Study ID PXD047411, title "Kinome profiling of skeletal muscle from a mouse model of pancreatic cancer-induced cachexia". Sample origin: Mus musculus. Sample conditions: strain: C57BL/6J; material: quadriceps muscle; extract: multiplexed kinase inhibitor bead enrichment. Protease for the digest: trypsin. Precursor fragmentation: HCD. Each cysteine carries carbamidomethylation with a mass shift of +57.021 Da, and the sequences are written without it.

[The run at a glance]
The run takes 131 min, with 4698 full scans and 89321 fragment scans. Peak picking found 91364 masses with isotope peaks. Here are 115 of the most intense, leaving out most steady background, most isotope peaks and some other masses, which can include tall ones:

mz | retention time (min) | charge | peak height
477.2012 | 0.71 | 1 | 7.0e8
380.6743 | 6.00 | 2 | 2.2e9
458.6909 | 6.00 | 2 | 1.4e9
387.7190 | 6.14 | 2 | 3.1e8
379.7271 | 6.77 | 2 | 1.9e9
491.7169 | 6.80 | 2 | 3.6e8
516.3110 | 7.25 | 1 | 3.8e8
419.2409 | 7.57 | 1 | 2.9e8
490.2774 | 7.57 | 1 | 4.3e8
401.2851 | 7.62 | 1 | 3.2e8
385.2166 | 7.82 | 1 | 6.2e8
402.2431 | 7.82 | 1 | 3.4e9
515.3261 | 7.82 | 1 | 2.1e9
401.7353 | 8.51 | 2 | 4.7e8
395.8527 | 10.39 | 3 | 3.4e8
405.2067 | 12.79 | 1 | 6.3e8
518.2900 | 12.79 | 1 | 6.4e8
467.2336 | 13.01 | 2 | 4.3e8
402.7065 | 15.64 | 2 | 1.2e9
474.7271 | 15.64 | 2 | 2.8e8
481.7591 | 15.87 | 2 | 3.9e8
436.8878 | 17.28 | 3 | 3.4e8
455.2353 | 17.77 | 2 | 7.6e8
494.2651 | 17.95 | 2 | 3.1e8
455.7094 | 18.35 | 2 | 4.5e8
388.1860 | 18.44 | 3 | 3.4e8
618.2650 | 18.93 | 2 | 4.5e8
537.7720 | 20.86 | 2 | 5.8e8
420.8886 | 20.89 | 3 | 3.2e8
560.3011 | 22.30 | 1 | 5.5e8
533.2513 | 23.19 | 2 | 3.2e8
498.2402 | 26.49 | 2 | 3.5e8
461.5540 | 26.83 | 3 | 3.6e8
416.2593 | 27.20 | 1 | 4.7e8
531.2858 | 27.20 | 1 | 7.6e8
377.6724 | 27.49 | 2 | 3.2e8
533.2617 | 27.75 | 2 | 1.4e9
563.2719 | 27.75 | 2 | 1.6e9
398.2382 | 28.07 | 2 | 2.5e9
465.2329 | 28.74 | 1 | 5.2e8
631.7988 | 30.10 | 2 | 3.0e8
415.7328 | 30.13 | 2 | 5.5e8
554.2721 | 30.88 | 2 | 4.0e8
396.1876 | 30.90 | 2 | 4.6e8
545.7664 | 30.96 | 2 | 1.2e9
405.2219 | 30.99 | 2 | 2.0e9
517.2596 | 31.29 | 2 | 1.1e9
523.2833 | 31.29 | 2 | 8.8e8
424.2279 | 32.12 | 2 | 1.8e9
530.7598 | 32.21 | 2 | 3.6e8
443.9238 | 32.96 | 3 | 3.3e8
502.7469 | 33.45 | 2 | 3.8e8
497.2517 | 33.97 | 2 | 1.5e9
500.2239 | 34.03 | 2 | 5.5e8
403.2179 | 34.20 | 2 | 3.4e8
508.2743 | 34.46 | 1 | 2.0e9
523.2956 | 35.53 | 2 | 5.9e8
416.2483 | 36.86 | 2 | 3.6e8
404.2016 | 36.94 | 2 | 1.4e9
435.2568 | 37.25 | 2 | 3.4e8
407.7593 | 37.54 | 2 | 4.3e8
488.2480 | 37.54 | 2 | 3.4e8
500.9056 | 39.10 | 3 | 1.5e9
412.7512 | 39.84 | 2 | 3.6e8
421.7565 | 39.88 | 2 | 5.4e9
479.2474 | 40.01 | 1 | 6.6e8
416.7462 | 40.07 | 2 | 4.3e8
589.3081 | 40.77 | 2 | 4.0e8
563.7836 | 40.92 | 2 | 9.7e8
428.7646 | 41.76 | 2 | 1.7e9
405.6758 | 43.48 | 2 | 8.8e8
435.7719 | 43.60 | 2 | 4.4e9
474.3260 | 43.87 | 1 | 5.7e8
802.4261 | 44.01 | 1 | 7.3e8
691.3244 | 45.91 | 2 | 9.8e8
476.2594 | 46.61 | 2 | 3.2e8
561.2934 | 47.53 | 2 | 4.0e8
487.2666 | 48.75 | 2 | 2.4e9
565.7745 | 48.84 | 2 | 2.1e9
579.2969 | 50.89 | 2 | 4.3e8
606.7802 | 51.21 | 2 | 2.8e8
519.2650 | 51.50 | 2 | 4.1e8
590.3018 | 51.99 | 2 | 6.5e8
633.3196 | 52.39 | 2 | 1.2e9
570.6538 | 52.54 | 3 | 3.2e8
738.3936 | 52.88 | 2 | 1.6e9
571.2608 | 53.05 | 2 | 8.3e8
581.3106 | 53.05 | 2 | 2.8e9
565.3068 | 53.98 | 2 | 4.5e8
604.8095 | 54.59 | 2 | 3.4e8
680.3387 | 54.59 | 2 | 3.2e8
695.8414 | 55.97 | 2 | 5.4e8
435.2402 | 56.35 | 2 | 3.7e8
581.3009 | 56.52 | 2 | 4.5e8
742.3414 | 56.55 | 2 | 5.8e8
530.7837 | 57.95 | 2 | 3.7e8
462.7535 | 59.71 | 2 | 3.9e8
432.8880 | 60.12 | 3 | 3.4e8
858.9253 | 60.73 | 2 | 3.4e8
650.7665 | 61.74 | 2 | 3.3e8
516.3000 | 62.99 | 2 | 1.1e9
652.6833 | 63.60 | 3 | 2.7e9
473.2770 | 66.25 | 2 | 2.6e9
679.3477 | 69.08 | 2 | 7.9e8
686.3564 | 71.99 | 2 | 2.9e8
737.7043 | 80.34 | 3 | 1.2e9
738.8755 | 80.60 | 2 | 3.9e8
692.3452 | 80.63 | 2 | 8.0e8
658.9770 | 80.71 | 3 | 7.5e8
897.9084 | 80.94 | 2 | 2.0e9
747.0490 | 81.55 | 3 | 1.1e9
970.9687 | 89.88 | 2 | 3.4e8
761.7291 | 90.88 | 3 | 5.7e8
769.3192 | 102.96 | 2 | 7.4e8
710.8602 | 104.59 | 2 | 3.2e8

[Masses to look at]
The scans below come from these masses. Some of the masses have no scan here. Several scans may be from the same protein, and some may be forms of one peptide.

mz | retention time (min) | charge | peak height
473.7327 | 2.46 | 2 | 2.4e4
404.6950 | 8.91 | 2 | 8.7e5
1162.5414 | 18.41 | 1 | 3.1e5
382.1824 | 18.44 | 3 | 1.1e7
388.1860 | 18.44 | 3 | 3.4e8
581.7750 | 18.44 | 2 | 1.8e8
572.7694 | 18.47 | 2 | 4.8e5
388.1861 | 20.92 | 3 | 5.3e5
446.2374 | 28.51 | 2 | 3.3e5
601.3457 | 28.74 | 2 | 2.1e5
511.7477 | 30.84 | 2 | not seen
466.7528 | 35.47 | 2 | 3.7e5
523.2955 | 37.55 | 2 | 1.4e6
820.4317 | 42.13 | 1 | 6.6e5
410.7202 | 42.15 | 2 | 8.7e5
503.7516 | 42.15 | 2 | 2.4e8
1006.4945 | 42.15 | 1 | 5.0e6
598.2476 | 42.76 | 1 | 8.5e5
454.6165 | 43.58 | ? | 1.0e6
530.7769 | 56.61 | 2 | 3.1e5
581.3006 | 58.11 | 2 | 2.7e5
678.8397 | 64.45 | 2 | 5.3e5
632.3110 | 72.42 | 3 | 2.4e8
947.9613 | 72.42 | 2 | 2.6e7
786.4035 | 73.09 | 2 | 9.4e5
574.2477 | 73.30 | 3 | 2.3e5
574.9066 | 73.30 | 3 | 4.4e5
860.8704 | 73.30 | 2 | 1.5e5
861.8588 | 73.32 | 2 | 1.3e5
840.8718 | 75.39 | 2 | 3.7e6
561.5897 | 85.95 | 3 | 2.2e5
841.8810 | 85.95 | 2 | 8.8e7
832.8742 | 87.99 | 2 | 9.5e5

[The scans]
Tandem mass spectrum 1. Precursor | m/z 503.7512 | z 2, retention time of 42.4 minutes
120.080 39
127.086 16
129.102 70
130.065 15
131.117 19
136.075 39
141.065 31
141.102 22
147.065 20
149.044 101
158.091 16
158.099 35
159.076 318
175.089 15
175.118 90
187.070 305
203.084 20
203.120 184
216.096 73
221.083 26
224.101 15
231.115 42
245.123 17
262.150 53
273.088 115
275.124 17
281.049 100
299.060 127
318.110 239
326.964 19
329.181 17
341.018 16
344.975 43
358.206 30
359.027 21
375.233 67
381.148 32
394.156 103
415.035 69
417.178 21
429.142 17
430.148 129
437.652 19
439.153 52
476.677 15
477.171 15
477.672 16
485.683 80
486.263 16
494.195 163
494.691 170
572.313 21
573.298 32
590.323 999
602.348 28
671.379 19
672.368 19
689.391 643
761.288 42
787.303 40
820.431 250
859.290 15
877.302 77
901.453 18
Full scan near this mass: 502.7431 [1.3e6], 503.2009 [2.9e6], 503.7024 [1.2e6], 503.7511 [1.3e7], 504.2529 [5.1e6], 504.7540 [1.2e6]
Labelled peaks:
  158.091 y1-NH3
  159.076 a2
  175.089 int AM-CO
  175.118 y1
  187.070 b2
  203.084 int AM
  203.120 int MV-CO
  216.096 int SQ
  231.115 int MV
  245.123 y2-NH3
  262.150 y2
  318.110 b3
  329.181 int SQL
  358.206 y3-NH3
  375.233 y3
  417.178 b4
  486.263 y4-NH3
  572.313 y5-H2O
  573.298 y5-NH3
  590.323 y5
  671.379 y6-H2O
  672.368 y6-NH3
  689.391 y6
  820.431 y7
Candidate: DAMVSQLSR (secure, 99%)
Source protein: Myosin-4 (Myh4, Q5SX39)

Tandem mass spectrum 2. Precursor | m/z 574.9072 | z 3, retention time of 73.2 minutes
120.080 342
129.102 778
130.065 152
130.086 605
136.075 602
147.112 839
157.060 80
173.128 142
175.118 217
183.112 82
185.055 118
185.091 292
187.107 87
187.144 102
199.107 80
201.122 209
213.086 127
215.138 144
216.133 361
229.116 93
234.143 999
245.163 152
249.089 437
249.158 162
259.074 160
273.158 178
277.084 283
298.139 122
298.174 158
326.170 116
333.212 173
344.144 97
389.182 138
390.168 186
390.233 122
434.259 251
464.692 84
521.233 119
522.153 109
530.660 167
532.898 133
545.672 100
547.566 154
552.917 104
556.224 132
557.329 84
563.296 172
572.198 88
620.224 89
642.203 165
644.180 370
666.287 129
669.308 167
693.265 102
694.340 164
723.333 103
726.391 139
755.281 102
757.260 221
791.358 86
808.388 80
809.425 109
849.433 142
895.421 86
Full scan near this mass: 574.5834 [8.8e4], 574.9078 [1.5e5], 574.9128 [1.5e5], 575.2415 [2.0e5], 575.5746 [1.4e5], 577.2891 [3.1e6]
Labelled peaks:
  129.102 y1-H2O
  130.086 y1-NH3
  147.112 y1
  173.128 int TV-CO
  183.112 int TV-H2O
  187.107 int VS
  201.122 int TV
  213.086 b2-CH4SO
  216.133 y2-H2O
  229.116 int ID
  234.143 y2
  249.089 a2
  259.074 b2-H2O
  277.084 b2
  326.170 b3-CH4SO
  333.212 y3
  390.168 b3
  434.259 y4
  563.296 y5
  644.180 b5
  693.265 b6-CH4SO
  694.340 y6
  757.260 b6
  791.358 y7-NH3
  808.388 y7
  895.421 y8
Candidate: M(ox)EIDDLASNMETVSK with an aluminium ion in place of three protons (+23.958 Da) (unlocalised) (probable, 90%)
Source protein: Myosin-4 (Myh4, Q5SX39)

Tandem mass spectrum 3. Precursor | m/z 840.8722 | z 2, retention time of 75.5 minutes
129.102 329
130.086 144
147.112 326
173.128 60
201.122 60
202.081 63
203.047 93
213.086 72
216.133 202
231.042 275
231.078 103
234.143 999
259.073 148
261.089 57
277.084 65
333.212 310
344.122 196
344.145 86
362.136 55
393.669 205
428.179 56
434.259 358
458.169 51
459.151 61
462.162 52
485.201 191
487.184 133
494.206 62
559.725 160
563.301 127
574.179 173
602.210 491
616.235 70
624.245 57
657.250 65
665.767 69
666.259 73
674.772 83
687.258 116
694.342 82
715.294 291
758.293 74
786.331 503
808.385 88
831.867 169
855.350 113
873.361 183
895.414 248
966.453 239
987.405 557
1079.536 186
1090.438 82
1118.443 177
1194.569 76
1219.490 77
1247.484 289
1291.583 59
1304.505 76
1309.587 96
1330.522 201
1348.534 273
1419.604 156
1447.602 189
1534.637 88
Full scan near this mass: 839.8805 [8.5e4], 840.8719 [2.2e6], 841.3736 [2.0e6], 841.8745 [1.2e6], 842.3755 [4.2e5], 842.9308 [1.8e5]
Against scan 2, this peptide measures about 41.97 Da lighter. The peaks in common include that scan's y1, y2, y3, y4, y5, y6, y7 and y8. Moved by the same mass: scan 2's b5 to 602.210, b6 to 715.294.
Labelled peaks:
  129.102 y1-H2O
  130.086 y1-NH3
  147.112 y1
  173.128 int TV-CO
  201.122 int TV
  202.081 int SN
  216.133 y2-H2O
  231.078 a2
  234.143 y2
  259.073 b2
  261.089 int ME
  333.212 y3
  344.145 int IDD
  362.136 int MET
  434.259 y4
  462.162 int SNME
  487.184 b4
  563.301 y5
  602.210 b5
  694.342 y6
  715.294 b6
  786.331 b7
  808.385 y7
  831.867 p-H2O²⁺
  855.350 b8-H2O
  873.361 b8
  895.414 y8
  966.453 y9
  987.405 b9
  1079.536 y10
  1118.443 b10
  1194.569 y11
  1219.490 a11
  1247.484 b11
  1291.583 y12-H2O
  1309.587 y12
  1330.522 b12-H2O
  1348.534 b12
  1419.604 a13
  1447.602 b13
  1534.637 b14
Candidate: M(ox)E(-h2o)IDDLASNMETVSK (uncertain, 55%); M(ox)EID(-h2o)DLASNMETVSK (outside chance, 30%); something unlisted (outside chance, 15%)
The peaks do not settle the modification site.
Source protein: Myosin-4 (Myh4, Q5SX39)

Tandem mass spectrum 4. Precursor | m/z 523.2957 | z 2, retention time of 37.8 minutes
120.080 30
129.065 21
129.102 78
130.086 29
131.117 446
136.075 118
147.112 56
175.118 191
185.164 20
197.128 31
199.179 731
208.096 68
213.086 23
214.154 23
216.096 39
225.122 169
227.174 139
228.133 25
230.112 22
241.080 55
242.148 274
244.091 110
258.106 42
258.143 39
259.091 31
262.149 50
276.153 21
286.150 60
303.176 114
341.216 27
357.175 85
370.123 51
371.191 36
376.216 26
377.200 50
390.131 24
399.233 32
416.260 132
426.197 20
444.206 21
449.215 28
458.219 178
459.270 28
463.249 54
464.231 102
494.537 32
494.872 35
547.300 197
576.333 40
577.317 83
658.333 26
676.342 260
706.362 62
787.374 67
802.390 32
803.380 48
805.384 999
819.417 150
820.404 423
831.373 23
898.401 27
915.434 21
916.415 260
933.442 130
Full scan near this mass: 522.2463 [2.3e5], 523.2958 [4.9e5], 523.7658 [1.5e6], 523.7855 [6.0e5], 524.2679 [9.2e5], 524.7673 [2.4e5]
Labelled peaks:
  129.102 y1-H2O
  130.086 y1-NH3
  147.112 y1
  199.179 a2
  227.174 b2
  258.143 y2-NH3
  341.216 b3
  376.216 y3
  463.249 y4
  576.333 y5
  802.390 y7-NH3
  819.417 y7
Candidate: LINELSTQK (secure, 99%)
Source protein: Myosin-4 (Myh4, Q5SX39)
Likely also present: LQEEMLQR [z=2] - y1 175.118, b2 242.148, y2 303.176, b3 371.191, y3 416.260, y4 547.300, y5 676.342, y6 805.384, y7 933.442

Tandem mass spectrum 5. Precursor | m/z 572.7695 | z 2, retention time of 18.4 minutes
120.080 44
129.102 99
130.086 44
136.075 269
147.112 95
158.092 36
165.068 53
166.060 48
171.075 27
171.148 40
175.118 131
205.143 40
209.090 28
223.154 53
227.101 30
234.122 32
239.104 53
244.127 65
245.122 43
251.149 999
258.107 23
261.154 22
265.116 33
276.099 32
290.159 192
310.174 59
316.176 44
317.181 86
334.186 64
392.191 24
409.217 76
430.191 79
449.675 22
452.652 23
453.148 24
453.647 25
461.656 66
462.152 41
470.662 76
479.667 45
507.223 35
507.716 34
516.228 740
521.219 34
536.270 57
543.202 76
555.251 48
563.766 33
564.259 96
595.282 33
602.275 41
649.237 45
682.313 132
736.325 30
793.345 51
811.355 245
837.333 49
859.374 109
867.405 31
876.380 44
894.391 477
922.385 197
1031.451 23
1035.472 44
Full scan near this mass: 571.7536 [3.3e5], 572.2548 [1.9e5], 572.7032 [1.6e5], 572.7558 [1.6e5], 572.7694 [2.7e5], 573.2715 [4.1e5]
Labelled peaks:
  120.080 immonium F
  158.092 y1-NH3
  175.118 y1
  223.154 a2
  245.122 y2-NH3
  251.149 b2
  316.176 b3-H2O
  334.186 b3
  392.191 y3-NH3
  409.217 y3
  507.223 y9-H2O²⁺
  507.716 y9-NH3²⁺
  516.228 y9²⁺
  563.766 p-H2O²⁺
  564.259 p-NH3²⁺
  595.282 y5
  682.313 y6
  736.325 b7
  793.345 y7-H2O
  811.355 y7
  876.380 y8-H2O
  894.391 y8
  1031.451 y9
Candidate: LHT(-h2o)ESGEFSR (probable, 90%)
Source protein: Myosin-4 (Myh4, Q5SX39)

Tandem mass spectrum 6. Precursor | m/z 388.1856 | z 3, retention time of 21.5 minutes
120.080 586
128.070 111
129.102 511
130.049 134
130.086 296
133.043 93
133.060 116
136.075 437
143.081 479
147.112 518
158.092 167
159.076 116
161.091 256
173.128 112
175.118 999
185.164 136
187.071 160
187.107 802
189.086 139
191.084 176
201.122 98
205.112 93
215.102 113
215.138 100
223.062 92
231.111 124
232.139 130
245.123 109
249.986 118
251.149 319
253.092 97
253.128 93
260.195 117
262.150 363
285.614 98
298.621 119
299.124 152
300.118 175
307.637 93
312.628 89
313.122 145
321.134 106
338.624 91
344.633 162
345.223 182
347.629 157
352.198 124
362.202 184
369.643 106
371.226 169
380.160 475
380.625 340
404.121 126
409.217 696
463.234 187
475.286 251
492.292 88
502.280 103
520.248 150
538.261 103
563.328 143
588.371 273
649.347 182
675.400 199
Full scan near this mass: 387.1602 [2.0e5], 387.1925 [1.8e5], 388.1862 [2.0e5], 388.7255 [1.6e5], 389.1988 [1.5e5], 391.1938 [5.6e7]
Relative to scan 5, this peptide measures about 18.01 Da heavier. The peaks in common include scan 5's b2, y1 and y3. Shifted by that mass: that scan's b3 to 352.198.
Labelled peaks:
  120.080 immonium F
  158.092 y1-NH3
  175.118 y1
  205.112 y3²⁺
  245.123 y2-NH3
  251.149 b2
  262.150 y2
  352.198 b3
  409.217 y3
  520.248 y4-H2O
  538.261 y4
Candidate: LHTESGEFSR (secure, 99%)
Source protein: Myosin-4 (Myh4, Q5SX39)

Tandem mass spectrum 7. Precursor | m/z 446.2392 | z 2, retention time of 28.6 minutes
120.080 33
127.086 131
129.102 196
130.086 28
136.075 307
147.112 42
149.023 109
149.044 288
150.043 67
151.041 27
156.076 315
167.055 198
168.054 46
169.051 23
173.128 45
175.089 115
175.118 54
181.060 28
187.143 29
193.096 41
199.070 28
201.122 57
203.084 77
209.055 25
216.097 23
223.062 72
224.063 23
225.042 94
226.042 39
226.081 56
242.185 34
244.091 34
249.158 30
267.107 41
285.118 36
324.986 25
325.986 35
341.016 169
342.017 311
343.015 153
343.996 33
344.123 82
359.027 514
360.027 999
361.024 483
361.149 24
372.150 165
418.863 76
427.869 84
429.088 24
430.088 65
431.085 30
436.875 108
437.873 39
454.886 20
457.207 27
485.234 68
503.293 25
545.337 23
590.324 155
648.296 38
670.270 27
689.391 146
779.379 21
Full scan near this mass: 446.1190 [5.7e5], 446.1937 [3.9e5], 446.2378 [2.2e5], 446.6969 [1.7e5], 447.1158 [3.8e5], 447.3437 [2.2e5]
Relative to scan 1, the neutral mass is about 115.02 Da lighter. The peaks in common include scan 1's y1, y5 and y6. Shifted by that mass: scan 1's b3 to 203.084 (b2 here).
Labelled peaks:
  175.089 a2
  175.118 y1
  203.084 b2
  503.293 y4
  590.324 y5
  689.391 y6
Candidate: AMVSQLSR (favoured, 65%); something unlisted (outside chance, 35%)
Source protein: Myosin-4 (Myh4, Q5SX39), if the peptide is right

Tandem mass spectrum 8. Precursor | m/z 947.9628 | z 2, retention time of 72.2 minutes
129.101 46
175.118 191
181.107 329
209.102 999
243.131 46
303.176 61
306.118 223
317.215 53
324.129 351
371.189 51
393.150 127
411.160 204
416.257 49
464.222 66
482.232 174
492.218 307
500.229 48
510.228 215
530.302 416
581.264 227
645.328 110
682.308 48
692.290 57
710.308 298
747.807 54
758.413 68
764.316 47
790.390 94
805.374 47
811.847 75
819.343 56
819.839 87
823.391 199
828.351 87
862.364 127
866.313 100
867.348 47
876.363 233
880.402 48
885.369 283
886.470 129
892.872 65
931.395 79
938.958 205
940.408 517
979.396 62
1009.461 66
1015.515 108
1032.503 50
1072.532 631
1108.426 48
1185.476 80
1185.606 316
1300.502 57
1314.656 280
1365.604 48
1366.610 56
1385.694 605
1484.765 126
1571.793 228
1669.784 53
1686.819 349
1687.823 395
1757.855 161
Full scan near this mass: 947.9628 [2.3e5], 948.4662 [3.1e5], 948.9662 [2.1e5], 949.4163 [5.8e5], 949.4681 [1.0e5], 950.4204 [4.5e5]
Labelled peaks:
  175.118 y1
  181.107 a2
  209.102 b2
  243.131 int EL
  303.176 y2
  306.118 b3-H2O
  324.129 b3
  371.189 int EQI
  393.150 b4-H2O
  411.160 b4
  416.257 y3
  482.232 a5
  492.218 b5-H2O
  510.228 b5
  530.302 y4
  581.264 b6
  645.328 y5
  682.308 a7
  692.290 b7-H2O
  710.308 b7
  758.413 y6
  805.374 b8-H2O
  823.391 b8
  886.470 y7
  938.958 p-H2O²⁺
  1009.461 b10
  1015.515 y8
  1072.532 y9
  1185.606 y10
  1314.656 y11
  1385.694 y12
  1484.765 y13
  1571.793 y14
  1669.784 y15-NH3
  1686.819 y15
  1687.823 y15 13C
  1757.855 y16
Candidate: HADSVAELGEQIDNLQR (secure, 99%)
Source protein: Myosin-4 (Myh4, Q5SX39) (or a close relative)

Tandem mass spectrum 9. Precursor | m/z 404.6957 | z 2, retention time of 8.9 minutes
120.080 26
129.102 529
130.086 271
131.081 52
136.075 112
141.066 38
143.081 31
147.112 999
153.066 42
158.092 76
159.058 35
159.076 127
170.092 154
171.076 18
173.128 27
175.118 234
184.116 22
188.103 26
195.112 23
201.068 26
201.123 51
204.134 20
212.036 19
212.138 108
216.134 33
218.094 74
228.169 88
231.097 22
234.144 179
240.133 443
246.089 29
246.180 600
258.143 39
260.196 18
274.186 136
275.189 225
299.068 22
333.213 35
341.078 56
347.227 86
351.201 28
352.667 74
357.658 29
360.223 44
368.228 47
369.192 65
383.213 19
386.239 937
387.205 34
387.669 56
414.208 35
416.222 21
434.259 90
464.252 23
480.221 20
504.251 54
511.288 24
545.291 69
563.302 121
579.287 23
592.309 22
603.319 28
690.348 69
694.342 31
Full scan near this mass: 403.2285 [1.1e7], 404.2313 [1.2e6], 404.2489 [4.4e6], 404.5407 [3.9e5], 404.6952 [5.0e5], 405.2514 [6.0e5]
Compared with scan 2, the neutral mass is about 914.32 Da lighter. Shared peaks include that scan's y1, y2, y3, y4, y5 and y6.
Labelled peaks:
  129.102 y1-H2O
  130.086 y1-NH3
  147.112 y1
  216.134 y2-H2O
  218.094 a2
  234.144 y2
  246.089 b2
  333.213 y3
  434.259 y4
  545.291 y5-H2O
  563.302 y5
  694.342 y6
Candidate: NMETVSK (secure, 99%)
Source protein: Myosin-4 (Myh4, Q5SX39)

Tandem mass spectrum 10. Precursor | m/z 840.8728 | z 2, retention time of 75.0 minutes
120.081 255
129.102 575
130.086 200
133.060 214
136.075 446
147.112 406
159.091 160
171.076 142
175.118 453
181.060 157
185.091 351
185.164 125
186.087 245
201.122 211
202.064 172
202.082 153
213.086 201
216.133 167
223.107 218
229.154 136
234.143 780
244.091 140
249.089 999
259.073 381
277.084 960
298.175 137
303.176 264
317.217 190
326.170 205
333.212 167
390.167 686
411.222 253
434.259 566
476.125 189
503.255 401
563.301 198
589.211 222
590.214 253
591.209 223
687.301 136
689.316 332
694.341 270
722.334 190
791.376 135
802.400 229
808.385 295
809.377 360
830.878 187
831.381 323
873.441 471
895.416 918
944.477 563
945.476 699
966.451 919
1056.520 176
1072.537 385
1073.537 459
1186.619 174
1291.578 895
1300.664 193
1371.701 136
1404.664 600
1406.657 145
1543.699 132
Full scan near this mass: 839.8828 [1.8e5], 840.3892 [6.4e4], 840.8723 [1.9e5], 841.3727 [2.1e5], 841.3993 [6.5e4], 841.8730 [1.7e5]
Labelled peaks:
  129.102 y1-H2O
  130.086 y1-NH3
  147.112 y1
  201.122 int TV
  202.082 int SN
  213.086 b2-CH4SO
  216.133 y2-H2O
  234.143 y2
  249.089 a2
  259.073 b2-H2O
  277.084 b2
  326.170 b3-CH4SO
  333.212 y3
  390.167 b3
  434.259 y4
  563.301 y5
  694.341 y6
  722.334 b7-CH4SO
  808.385 y7
  895.416 y8
  966.451 y9
  1291.578 y12
  1404.664 y13
Candidate: M(ox)EID(-h2o)DLASNMETVSK (uncertain, 45%); M(ox)EIDD(-h2o)LASNMETVSK (uncertain, 45%)
The peaks do not settle the modification site.
Source protein: Myosin-4 (Myh4, Q5SX39)

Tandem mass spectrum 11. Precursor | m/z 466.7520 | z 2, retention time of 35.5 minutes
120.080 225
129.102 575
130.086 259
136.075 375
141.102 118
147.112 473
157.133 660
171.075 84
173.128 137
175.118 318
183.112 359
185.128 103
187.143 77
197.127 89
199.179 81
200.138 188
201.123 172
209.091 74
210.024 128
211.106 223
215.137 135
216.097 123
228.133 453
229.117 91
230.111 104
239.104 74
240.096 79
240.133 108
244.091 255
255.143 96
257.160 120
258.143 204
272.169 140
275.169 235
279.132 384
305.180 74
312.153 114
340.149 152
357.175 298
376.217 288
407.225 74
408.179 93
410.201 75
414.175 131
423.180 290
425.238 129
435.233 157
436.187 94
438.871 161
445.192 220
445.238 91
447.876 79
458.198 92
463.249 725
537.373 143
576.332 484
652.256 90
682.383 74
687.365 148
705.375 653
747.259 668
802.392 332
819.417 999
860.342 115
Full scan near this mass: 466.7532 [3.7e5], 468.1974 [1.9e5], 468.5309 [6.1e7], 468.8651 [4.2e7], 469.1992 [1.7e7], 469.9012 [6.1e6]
Against scan 4, the neutral mass is about 113.09 Da lighter. Shared peaks include that scan's y1, y3, y4, y5 and y7. Moved by the same mass: scan 4's b3 to 228.133 (b2 here).
Labelled peaks:
  129.102 y1-H2O
  130.086 y1-NH3
  147.112 y1
  173.128 int LS-CO
  183.112 int LS-H2O
  200.138 a2
  201.123 int LS
  211.106 b2-NH3
  216.097 int NE-CO
  228.133 b2
  230.111 int TQ
  244.091 int NE
  257.160 y2-H2O
  258.143 y2-NH3
  275.169 y2
  340.149 b3-NH3
  357.175 b3
  376.217 y3
  445.238 y4-H2O
  463.249 y4
  576.332 y5
  687.365 y6-H2O
  705.375 y6
  802.392 y7-NH3
  819.417 y7
Candidate: INELSTQK (secure, 99%)
Source protein: Myosin-4 (Myh4, Q5SX39)

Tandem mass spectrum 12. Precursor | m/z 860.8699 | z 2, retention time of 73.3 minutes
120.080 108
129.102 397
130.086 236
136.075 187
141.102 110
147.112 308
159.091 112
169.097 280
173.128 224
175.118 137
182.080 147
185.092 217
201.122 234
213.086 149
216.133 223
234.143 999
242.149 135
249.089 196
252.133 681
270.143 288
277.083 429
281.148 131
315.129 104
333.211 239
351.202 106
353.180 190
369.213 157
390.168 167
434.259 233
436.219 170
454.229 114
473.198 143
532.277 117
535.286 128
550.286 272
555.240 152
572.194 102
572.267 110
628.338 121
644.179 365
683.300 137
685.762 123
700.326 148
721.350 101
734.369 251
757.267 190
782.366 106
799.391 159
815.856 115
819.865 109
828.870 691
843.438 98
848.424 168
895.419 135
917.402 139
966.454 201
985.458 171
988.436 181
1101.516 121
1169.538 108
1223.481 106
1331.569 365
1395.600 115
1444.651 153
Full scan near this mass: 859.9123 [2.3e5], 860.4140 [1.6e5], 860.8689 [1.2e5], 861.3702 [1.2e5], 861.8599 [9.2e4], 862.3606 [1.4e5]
Relative to scan 2, this peptide measures about 1.97 Da lighter. Shared peaks include scan 2's b2, b3, y1, y2, y3, y4 and y8.
Labelled peaks:
  129.102 y1-H2O
  130.086 y1-NH3
  147.112 y1
  213.086 b2-CH4SO
  216.133 y2-H2O
  234.143 y2
  249.089 a2
  277.083 b2
  333.211 y3
  390.168 b3
  434.259 y4
  828.870 p-CH4SO²⁺
  895.419 y8
  966.454 y9
  1223.481 b11-CH4SO
  1331.569 y12
  1444.651 y13
Candidate: M(ox)EIDDLASNMETVSK and a sodium ion in place of a proton (+21.982 Da), position not fixed by the fragments (probable, 90%)
Source protein: Myosin-4 (Myh4, Q5SX39)

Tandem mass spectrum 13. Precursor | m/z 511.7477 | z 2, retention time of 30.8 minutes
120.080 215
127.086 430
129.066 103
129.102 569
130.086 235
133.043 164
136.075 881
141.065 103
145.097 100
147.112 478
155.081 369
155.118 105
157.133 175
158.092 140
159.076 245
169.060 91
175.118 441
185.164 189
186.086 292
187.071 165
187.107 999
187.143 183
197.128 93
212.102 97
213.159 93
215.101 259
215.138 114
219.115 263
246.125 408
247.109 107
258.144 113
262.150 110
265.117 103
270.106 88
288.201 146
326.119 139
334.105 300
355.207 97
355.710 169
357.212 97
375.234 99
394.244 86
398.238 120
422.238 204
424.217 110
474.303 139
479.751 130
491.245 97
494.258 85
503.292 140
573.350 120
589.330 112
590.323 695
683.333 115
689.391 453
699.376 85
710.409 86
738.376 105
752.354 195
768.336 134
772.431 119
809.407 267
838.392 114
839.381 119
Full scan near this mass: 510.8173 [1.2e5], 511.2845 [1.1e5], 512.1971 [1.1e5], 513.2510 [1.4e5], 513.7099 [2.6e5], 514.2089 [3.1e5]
Compared with scan 1, the neutral mass is about 15.99 Da heavier. Shared peaks include scan 1's b2, y1, y2, y3, y5 and y6. Moved by the same mass: scan 1's b3 to 334.105.
Labelled peaks:
  158.092 y1-NH3
  159.076 a2
  169.060 b2-H2O
  175.118 y1
  187.071 b2
  262.150 y2
  270.106 b3-CH4SO
  334.105 b3
  375.234 y3
  479.751 p-CH4SO²⁺
  503.292 y4
  590.323 y5
  689.391 y6
  772.431 y7-CH4SO
Candidate: DAM(ox)VSQLSR (secure, 99%)
Source protein: Myosin-4 (Myh4, Q5SX39)

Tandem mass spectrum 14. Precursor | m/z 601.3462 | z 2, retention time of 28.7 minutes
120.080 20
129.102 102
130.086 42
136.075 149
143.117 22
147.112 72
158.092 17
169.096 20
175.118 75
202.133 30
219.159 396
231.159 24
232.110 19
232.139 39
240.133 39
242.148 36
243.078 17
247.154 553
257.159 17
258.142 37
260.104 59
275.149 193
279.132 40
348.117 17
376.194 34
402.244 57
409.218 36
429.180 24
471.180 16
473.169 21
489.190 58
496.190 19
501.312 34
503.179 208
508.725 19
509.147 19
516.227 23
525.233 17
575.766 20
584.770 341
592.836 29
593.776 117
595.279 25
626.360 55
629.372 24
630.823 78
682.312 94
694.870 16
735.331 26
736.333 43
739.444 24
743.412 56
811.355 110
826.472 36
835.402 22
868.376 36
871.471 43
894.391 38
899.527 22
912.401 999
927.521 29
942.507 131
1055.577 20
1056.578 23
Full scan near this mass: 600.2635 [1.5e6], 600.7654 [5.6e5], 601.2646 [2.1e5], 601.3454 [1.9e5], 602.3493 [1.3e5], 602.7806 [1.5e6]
Labelled peaks:
  129.102 y1-H2O
  130.086 y1-NH3
  147.112 y1
  257.159 y2-H2O
  258.142 y2-NH3
  592.836 p-NH3²⁺
  626.360 b5
  739.444 b6
  826.472 b7
  899.527 a8
  927.521 b8
  1055.577 b9
  1056.578 b9 13C
Candidate: RLINELSTQK (favoured, 80%); something unlisted (outside chance, 20%)
Source protein: Myosin-4 (Myh4, Q5SX39), if the peptide is right

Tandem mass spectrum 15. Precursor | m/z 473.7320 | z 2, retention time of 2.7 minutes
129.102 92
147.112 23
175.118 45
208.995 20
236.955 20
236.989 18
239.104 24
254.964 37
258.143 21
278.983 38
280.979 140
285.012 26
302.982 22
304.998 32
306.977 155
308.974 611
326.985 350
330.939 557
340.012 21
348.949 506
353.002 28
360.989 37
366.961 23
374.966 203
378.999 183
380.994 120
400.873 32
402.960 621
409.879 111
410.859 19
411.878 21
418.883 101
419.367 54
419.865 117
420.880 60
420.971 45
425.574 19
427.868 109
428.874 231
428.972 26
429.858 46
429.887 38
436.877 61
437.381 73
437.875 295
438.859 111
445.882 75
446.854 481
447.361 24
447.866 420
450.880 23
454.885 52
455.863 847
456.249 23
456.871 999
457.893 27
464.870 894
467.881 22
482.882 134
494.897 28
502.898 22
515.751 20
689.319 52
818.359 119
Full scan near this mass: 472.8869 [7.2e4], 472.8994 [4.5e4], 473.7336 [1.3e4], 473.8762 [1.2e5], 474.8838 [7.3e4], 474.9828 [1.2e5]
Labelled peaks: nothing assigned
Candidate: no confident match

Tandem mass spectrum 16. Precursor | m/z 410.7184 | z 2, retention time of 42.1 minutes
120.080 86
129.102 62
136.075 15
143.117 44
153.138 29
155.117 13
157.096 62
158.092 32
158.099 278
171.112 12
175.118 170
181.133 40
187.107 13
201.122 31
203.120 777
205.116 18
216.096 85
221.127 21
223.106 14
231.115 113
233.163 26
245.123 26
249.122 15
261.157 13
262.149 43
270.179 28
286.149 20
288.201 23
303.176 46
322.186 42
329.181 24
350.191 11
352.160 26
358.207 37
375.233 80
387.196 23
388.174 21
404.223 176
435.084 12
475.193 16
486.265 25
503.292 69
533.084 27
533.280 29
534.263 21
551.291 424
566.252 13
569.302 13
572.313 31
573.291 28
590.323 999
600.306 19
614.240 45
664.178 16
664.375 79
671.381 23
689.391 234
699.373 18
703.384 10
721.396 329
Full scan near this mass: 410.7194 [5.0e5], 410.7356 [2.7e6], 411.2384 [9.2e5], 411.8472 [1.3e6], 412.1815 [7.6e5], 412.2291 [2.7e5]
Compared with scan 1, the neutral mass is about 186.07 Da lighter. The two peak together, so the shorter may have broken off the longer in the ion source. Shared peaks include scan 1's y1, y2, y3, y5 and y6. Moved by the same mass: scan 1's b4 to 231.115 (b2 here).
Labelled peaks:
  158.092 y1-NH3
  175.118 y1
  187.107 int VS
  201.122 int LS
  203.120 a2
  216.096 int SQ
  231.115 b2
  245.123 y2-NH3
  262.149 y2
  329.181 int SQL
  358.207 y3-NH3
  375.233 y3
  486.265 y4-NH3
  503.292 y4
  572.313 y5-H2O
  573.291 y5-NH3
  590.323 y5
  671.381 y6-H2O
  689.391 y6
Candidate: MVSQLSR (secure, 99%)
Source protein: Myosin-4 (Myh4, Q5SX39)

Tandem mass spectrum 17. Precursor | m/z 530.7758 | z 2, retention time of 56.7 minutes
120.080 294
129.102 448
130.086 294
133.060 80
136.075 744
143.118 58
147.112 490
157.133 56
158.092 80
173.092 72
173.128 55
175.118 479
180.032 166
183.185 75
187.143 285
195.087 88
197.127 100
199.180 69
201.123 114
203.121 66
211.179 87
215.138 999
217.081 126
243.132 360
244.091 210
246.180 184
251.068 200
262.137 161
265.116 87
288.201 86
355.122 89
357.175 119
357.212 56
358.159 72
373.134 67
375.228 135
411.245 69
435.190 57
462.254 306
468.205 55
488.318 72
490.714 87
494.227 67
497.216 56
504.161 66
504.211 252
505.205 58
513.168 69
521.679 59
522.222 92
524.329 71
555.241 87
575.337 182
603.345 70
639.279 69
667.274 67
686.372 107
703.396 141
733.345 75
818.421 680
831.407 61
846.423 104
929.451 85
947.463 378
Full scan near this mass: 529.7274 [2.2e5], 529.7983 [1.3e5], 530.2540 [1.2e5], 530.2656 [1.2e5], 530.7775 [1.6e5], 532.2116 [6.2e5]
Labelled peaks:
  129.102 y1-H2O
  130.086 y1-NH3
  147.112 y1
  173.128 int LS-CO
  201.123 int LS
  215.138 a2
  217.081 int SE
  243.132 b2
  244.091 int DQ
  246.180 y2
  355.122 int EDQ-H2O
  357.175 int DQL
  357.212 y3-H2O
  358.159 b3
  373.134 int EDQ
  462.254 y4
  468.205 b4-H2O
  575.337 y5
  686.372 y6-NH3
  703.396 y6
  818.421 y7
  929.451 y8-H2O
  947.463 y8
Candidate: LEDQLSEVK (secure, 99%)
Source protein: Myosin-4 (Myh4, Q5SX39)

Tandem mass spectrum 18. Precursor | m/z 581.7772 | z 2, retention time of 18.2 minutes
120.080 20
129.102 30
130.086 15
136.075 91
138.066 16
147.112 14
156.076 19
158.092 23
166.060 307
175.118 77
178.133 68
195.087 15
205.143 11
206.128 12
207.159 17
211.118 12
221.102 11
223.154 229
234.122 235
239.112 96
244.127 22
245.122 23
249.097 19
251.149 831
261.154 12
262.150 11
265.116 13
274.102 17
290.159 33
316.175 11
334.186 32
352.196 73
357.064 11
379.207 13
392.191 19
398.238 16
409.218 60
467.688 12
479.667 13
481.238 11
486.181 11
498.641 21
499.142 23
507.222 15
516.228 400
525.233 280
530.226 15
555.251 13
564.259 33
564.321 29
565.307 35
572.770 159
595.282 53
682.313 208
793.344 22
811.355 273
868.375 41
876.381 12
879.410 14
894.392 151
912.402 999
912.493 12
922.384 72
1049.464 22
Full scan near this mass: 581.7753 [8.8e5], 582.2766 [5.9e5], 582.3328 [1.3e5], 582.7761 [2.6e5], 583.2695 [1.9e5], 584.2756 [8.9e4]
Same neutral mass as scan 6, in a different charge state, but 3 min earlier. The peaks in common include scan 6's b2, b3, y1, y2 and y3.
Labelled peaks:
  120.080 immonium F
  158.092 y1-NH3
  175.118 y1
  211.118 int HT-CO
  221.102 int HT-H2O
  223.154 a2
  239.112 int HT
  245.122 y2-NH3
  251.149 b2
  262.150 y2
  274.102 int ESG
  334.186 b3-H2O
  352.196 b3
  392.191 y3-NH3
  409.218 y3
  481.238 b4
  516.228 y9-H2O²⁺
  525.233 y9²⁺
  572.770 p-H2O²⁺
  595.282 y5
  682.313 y6
  793.344 y7-H2O
  811.355 y7
  894.392 y8-H2O
  912.402 y8
  1049.464 y9
Candidate: LHTESGEFSR (secure, 99%)
Source protein: Myosin-4 (Myh4, Q5SX39)

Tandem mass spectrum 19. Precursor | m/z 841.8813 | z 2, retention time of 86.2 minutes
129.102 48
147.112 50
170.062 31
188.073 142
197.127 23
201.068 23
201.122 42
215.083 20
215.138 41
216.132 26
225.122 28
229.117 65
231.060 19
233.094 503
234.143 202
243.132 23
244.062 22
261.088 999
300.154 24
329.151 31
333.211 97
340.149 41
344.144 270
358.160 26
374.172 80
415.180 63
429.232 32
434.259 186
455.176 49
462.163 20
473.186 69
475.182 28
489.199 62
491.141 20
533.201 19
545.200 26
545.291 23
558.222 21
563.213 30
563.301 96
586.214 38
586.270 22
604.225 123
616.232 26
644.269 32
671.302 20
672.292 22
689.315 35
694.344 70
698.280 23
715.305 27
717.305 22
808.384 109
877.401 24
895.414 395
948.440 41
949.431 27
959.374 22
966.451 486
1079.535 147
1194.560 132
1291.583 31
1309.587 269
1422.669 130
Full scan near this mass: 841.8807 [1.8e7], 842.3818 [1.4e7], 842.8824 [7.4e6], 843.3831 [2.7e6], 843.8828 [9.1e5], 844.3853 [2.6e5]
Relative to scan 9, the neutral mass is about 874.37 Da heavier. Recurring here: that scan's y1, y2, y3, y4, y5 and y6.
Labelled peaks:
  129.102 y1-H2O
  147.112 y1
  201.122 int TV
  215.138 int EI-CO
  216.132 y2-H2O
  225.122 int EI-H2O
  229.117 int ID
  231.060 int DD
  233.094 a2
  234.143 y2
  243.132 int EI
  261.088 b2
  300.154 int DLA
  333.211 y3
  340.149 int EID-H2O
  344.144 int IDD
  358.160 int EID
  374.172 b3
  415.180 int DDLA
  434.259 y4
  462.163 int SNME
  473.186 int EIDD
  489.199 b4
  545.291 y5-H2O
  563.301 y5
  586.214 b5-H2O
  604.225 b5
  689.315 a6
  694.344 y6
  717.305 b6
  808.384 y7
  877.401 y8-H2O
  895.414 y8
  948.440 y9-H2O
  949.431 y9-NH3
  966.451 y9
  1079.535 y10
  1194.560 y11
  1291.583 y12-H2O
  1309.587 y12
  1422.669 y13
Candidate: MEIDDLASNMETVSK (secure, 99%)
Source protein: Myosin-4 (Myh4, Q5SX39)

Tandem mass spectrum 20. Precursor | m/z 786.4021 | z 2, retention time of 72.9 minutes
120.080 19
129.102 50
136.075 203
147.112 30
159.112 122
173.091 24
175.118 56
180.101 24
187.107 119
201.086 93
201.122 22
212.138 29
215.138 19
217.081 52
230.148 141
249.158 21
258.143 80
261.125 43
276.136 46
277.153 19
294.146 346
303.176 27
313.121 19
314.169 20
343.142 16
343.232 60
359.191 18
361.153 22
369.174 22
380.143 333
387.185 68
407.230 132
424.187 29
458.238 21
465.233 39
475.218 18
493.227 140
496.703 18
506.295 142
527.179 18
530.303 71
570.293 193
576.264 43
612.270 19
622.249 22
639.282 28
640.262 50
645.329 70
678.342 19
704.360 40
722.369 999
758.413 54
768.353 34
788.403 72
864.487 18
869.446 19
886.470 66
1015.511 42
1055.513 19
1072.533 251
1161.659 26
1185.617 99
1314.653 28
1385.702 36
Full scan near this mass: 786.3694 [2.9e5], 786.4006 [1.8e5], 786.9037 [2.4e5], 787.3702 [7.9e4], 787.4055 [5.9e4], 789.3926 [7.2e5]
Against scan 8, the neutral mass is about 323.12 Da lighter. The peaks in common include scan 8's y5, y6, y7, y8, y9, y10, y11 and y12. Shifted by that mass: that scan's b5 to 187.107 (b2 here), b6 to 258.143 (b3 here), b7 to 387.185 (b4 here).
Labelled peaks:
  159.112 a2
  175.118 y1
  187.107 b2
  230.148 a3
  258.143 b3
  303.176 y2
  314.169 int AEL
  359.191 a4
  369.174 b4-H2O
  387.185 b4
  530.303 y4
  645.329 y5
  758.413 y6
  869.446 y7-NH3
  886.470 y7
  1015.511 y8
  1055.513 y9-NH3
  1072.533 y9
  1185.617 y10
  1314.653 y11
  1385.702 y12
Candidate: SVAELGEQIDNLQR (secure, 99%)
Source protein: Myosin-4 (Myh4, Q5SX39) (or a close relative)

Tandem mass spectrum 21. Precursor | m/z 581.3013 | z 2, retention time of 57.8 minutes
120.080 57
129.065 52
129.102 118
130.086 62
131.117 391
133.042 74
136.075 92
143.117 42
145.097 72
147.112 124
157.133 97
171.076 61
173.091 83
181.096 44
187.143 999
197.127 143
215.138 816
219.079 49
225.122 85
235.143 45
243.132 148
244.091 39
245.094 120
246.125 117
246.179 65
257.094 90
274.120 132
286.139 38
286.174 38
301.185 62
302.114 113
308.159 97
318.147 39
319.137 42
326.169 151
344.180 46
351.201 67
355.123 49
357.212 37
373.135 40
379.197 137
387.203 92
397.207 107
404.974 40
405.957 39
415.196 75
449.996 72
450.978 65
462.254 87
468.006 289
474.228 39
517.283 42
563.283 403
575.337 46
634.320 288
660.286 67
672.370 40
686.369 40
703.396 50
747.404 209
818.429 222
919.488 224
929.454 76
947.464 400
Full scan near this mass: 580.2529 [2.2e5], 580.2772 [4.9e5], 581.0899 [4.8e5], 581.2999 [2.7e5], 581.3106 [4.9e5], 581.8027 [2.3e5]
Against scan 17, this peptide measures about 101.05 Da heavier. The peaks in common include scan 17's y1, y2, y4, y5, y6, y7 and y8. Moved by the same mass: that scan's b2 to 344.180 (b3 here).
Labelled peaks:
  129.102 y1-H2O
  130.086 y1-NH3
  147.112 y1
  187.143 a2
  197.127 b2-H2O
  215.138 b2
  244.091 int DQ
  246.179 y2
  326.169 b3-H2O
  344.180 b3
  355.123 int EDQ-H2O
  357.212 y3-H2O
  373.135 int EDQ
  462.254 y4
  575.337 y5
  686.369 y6-NH3
  703.396 y6
  818.429 y7
  929.454 y8-H2O
  947.464 y8
Candidate: TLEDQLSEVK (secure, 99%)
Source protein: Myosin-4 (Myh4, Q5SX39)
Likely also present: EITALAPSTMK [z=2] - b2 243.132, y3 379.197, y5 563.283, y6 634.320, y7 747.404, y9 919.488

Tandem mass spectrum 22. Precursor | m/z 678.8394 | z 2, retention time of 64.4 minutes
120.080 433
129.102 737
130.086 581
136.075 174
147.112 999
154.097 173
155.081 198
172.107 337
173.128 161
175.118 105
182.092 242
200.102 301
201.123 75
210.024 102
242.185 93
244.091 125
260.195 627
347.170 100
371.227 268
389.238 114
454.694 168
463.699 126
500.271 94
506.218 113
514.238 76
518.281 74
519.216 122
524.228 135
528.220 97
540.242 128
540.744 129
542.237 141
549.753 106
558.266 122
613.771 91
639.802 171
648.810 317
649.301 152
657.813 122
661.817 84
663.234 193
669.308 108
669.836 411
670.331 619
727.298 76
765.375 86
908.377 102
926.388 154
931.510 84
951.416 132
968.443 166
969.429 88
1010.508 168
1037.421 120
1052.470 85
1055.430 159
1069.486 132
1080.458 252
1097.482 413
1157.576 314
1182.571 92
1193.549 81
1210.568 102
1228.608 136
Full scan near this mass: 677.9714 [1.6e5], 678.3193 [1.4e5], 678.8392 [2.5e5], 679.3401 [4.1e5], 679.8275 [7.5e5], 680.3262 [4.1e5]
Labelled peaks:
  120.080 immonium F
  129.102 y1-H2O
  130.086 y1-NH3
  147.112 y1
  172.107 a2
  182.092 b2-H2O
  200.102 b2
  242.185 y2-H2O
  260.195 y2
  347.170 b3
  371.227 y3-H2O
  389.238 y3
  558.266 b5-H2O
  669.836 p-H2O²⁺
  670.331 p-NH3²⁺
  951.416 b8-NH3
  968.443 b8
  1010.508 y8
  1069.486 a9
  1080.458 b9-NH3
  1097.482 b9
  1157.576 y9
  1182.571 a10
  1193.549 b10-NH3
  1210.568 b10
  1228.608 y10
Candidate: QAFTQQIEELK plus a sodium ion in place of a proton (+21.982 Da), site not determined (probable, 90%)
Source protein: Myosin-4 (Myh4, Q5SX39) (or a close relative)

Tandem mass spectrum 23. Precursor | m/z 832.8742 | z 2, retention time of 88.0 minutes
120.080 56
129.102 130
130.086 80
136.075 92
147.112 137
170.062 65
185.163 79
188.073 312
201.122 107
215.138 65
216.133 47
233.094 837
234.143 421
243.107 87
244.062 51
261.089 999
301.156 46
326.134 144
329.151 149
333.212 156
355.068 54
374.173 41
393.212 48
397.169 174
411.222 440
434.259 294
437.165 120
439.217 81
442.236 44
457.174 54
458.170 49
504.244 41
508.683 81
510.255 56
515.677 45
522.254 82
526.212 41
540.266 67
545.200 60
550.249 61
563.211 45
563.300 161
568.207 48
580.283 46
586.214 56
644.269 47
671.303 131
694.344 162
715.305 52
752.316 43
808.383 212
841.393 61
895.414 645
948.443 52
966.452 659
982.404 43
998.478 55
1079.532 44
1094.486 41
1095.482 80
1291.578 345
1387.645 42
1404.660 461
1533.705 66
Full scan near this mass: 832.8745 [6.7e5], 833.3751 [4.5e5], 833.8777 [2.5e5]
Labelled peaks:
  129.102 y1-H2O
  130.086 y1-NH3
  147.112 y1
  201.122 int TV
  216.133 y2-H2O
  233.094 a2
  234.143 y2
  261.089 b2
  326.134 int ID(-h2o)D
  333.212 y3
  374.173 b3
  397.169 int D(-h2o)DLA
  434.259 y4
  439.217 int ID(-h2o)DL
  540.266 y10²⁺
  563.300 y5
  568.207 b5-H2O
  586.214 b5
  694.344 y6
  808.383 y7
  895.414 y8
  948.443 y9-H2O
  966.452 y9
  1079.532 y10
  1291.578 y12
  1387.645 y13-NH3
  1404.660 y13
  1533.705 y14
Candidate: MEID(-h2o)DLASNMETVSK (uncertain, 45%); MEIDD(-h2o)LASNMETVSK (uncertain, 45%)
The peaks do not settle the modification site.
Source protein: Myosin-4 (Myh4, Q5SX39)

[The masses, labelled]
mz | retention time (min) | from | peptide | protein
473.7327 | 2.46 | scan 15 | unlabelled | -
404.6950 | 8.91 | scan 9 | NMETVSK | Myh4
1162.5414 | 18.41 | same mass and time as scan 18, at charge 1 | LHTESGEFSR | Myh4
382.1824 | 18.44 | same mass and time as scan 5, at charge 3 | LHT(-h2o)ESGEFSR | Myh4
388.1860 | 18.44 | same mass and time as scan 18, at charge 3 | LHTESGEFSR | Myh4
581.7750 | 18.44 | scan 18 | LHTESGEFSR | Myh4
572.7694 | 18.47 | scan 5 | LHT(-h2o)ESGEFSR | Myh4
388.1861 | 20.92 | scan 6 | LHTESGEFSR | Myh4
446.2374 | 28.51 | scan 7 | AMVSQLSR (uncertain) | Myh4, if the peptide is right
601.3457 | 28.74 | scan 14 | RLINELSTQK (uncertain) | Myh4, if the peptide is right
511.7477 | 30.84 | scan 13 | DAM(ox)VSQLSR | Myh4
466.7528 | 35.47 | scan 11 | INELSTQK | Myh4
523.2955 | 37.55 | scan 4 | LINELSTQK | Myh4
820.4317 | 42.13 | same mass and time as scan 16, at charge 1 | MVSQLSR | Myh4
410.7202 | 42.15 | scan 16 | MVSQLSR | Myh4
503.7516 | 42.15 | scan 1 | DAMVSQLSR | Myh4
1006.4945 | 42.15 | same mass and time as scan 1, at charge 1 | DAMVSQLSR | Myh4
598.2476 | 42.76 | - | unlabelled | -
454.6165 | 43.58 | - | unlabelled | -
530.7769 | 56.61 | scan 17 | LEDQLSEVK | Myh4
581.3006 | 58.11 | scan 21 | TLEDQLSEVK | Myh4
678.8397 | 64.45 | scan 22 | QAFTQQIEELK with a sodium ion in place of a proton (+21.982 Da) (unlocalised) | Myh4 (or a close relative)
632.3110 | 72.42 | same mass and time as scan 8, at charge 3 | HADSVAELGEQIDNLQR | Myh4 (or a close relative)
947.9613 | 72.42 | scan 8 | HADSVAELGEQIDNLQR | Myh4 (or a close relative)
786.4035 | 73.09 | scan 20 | SVAELGEQIDNLQR | Myh4 (or a close relative)
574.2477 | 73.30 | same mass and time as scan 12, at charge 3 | M(ox)EIDDLASNMETVSK + a sodium ion in place of a proton (+21.982 Da) (site open) | Myh4
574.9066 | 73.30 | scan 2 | M(ox)EIDDLASNMETVSK plus an aluminium ion in place of three protons (+23.958 Da), site not determined | Myh4
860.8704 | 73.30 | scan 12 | M(ox)EIDDLASNMETVSK + a sodium ion in place of a proton (+21.982 Da) (site open) | Myh4
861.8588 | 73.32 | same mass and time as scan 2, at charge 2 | M(ox)EIDDLASNMETVSK and an aluminium ion in place of three protons (+23.958 Da), position not fixed by the fragments | Myh4
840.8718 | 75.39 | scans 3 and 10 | M(ox)E(-h2o)IDDLASNMETVSK (site uncertain) | Myh4
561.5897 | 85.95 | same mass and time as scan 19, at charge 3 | MEIDDLASNMETVSK | Myh4
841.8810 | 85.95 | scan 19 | MEIDDLASNMETVSK | Myh4
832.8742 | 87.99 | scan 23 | MEID(-h2o)DLASNMETVSK (site uncertain) | Myh4

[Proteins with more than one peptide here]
- Scans 1, 2, 3, 4, 5, 6, 8, 9, 10, 11, 12, 13, 16, 17, 18, 19, 20, 21, 22 and 23: 12 peptides of Myosin-4 (Myh4, Q5SX39). These scans cover residues 1200-1216, 1230-1244, 1255-1264, 1273-1281, 1284-1293, 1299-1307 and 1310-1320 of its 1939 residues. 3 of the peptides could also come from a close relative. Scans 7 and 14 may belong here too.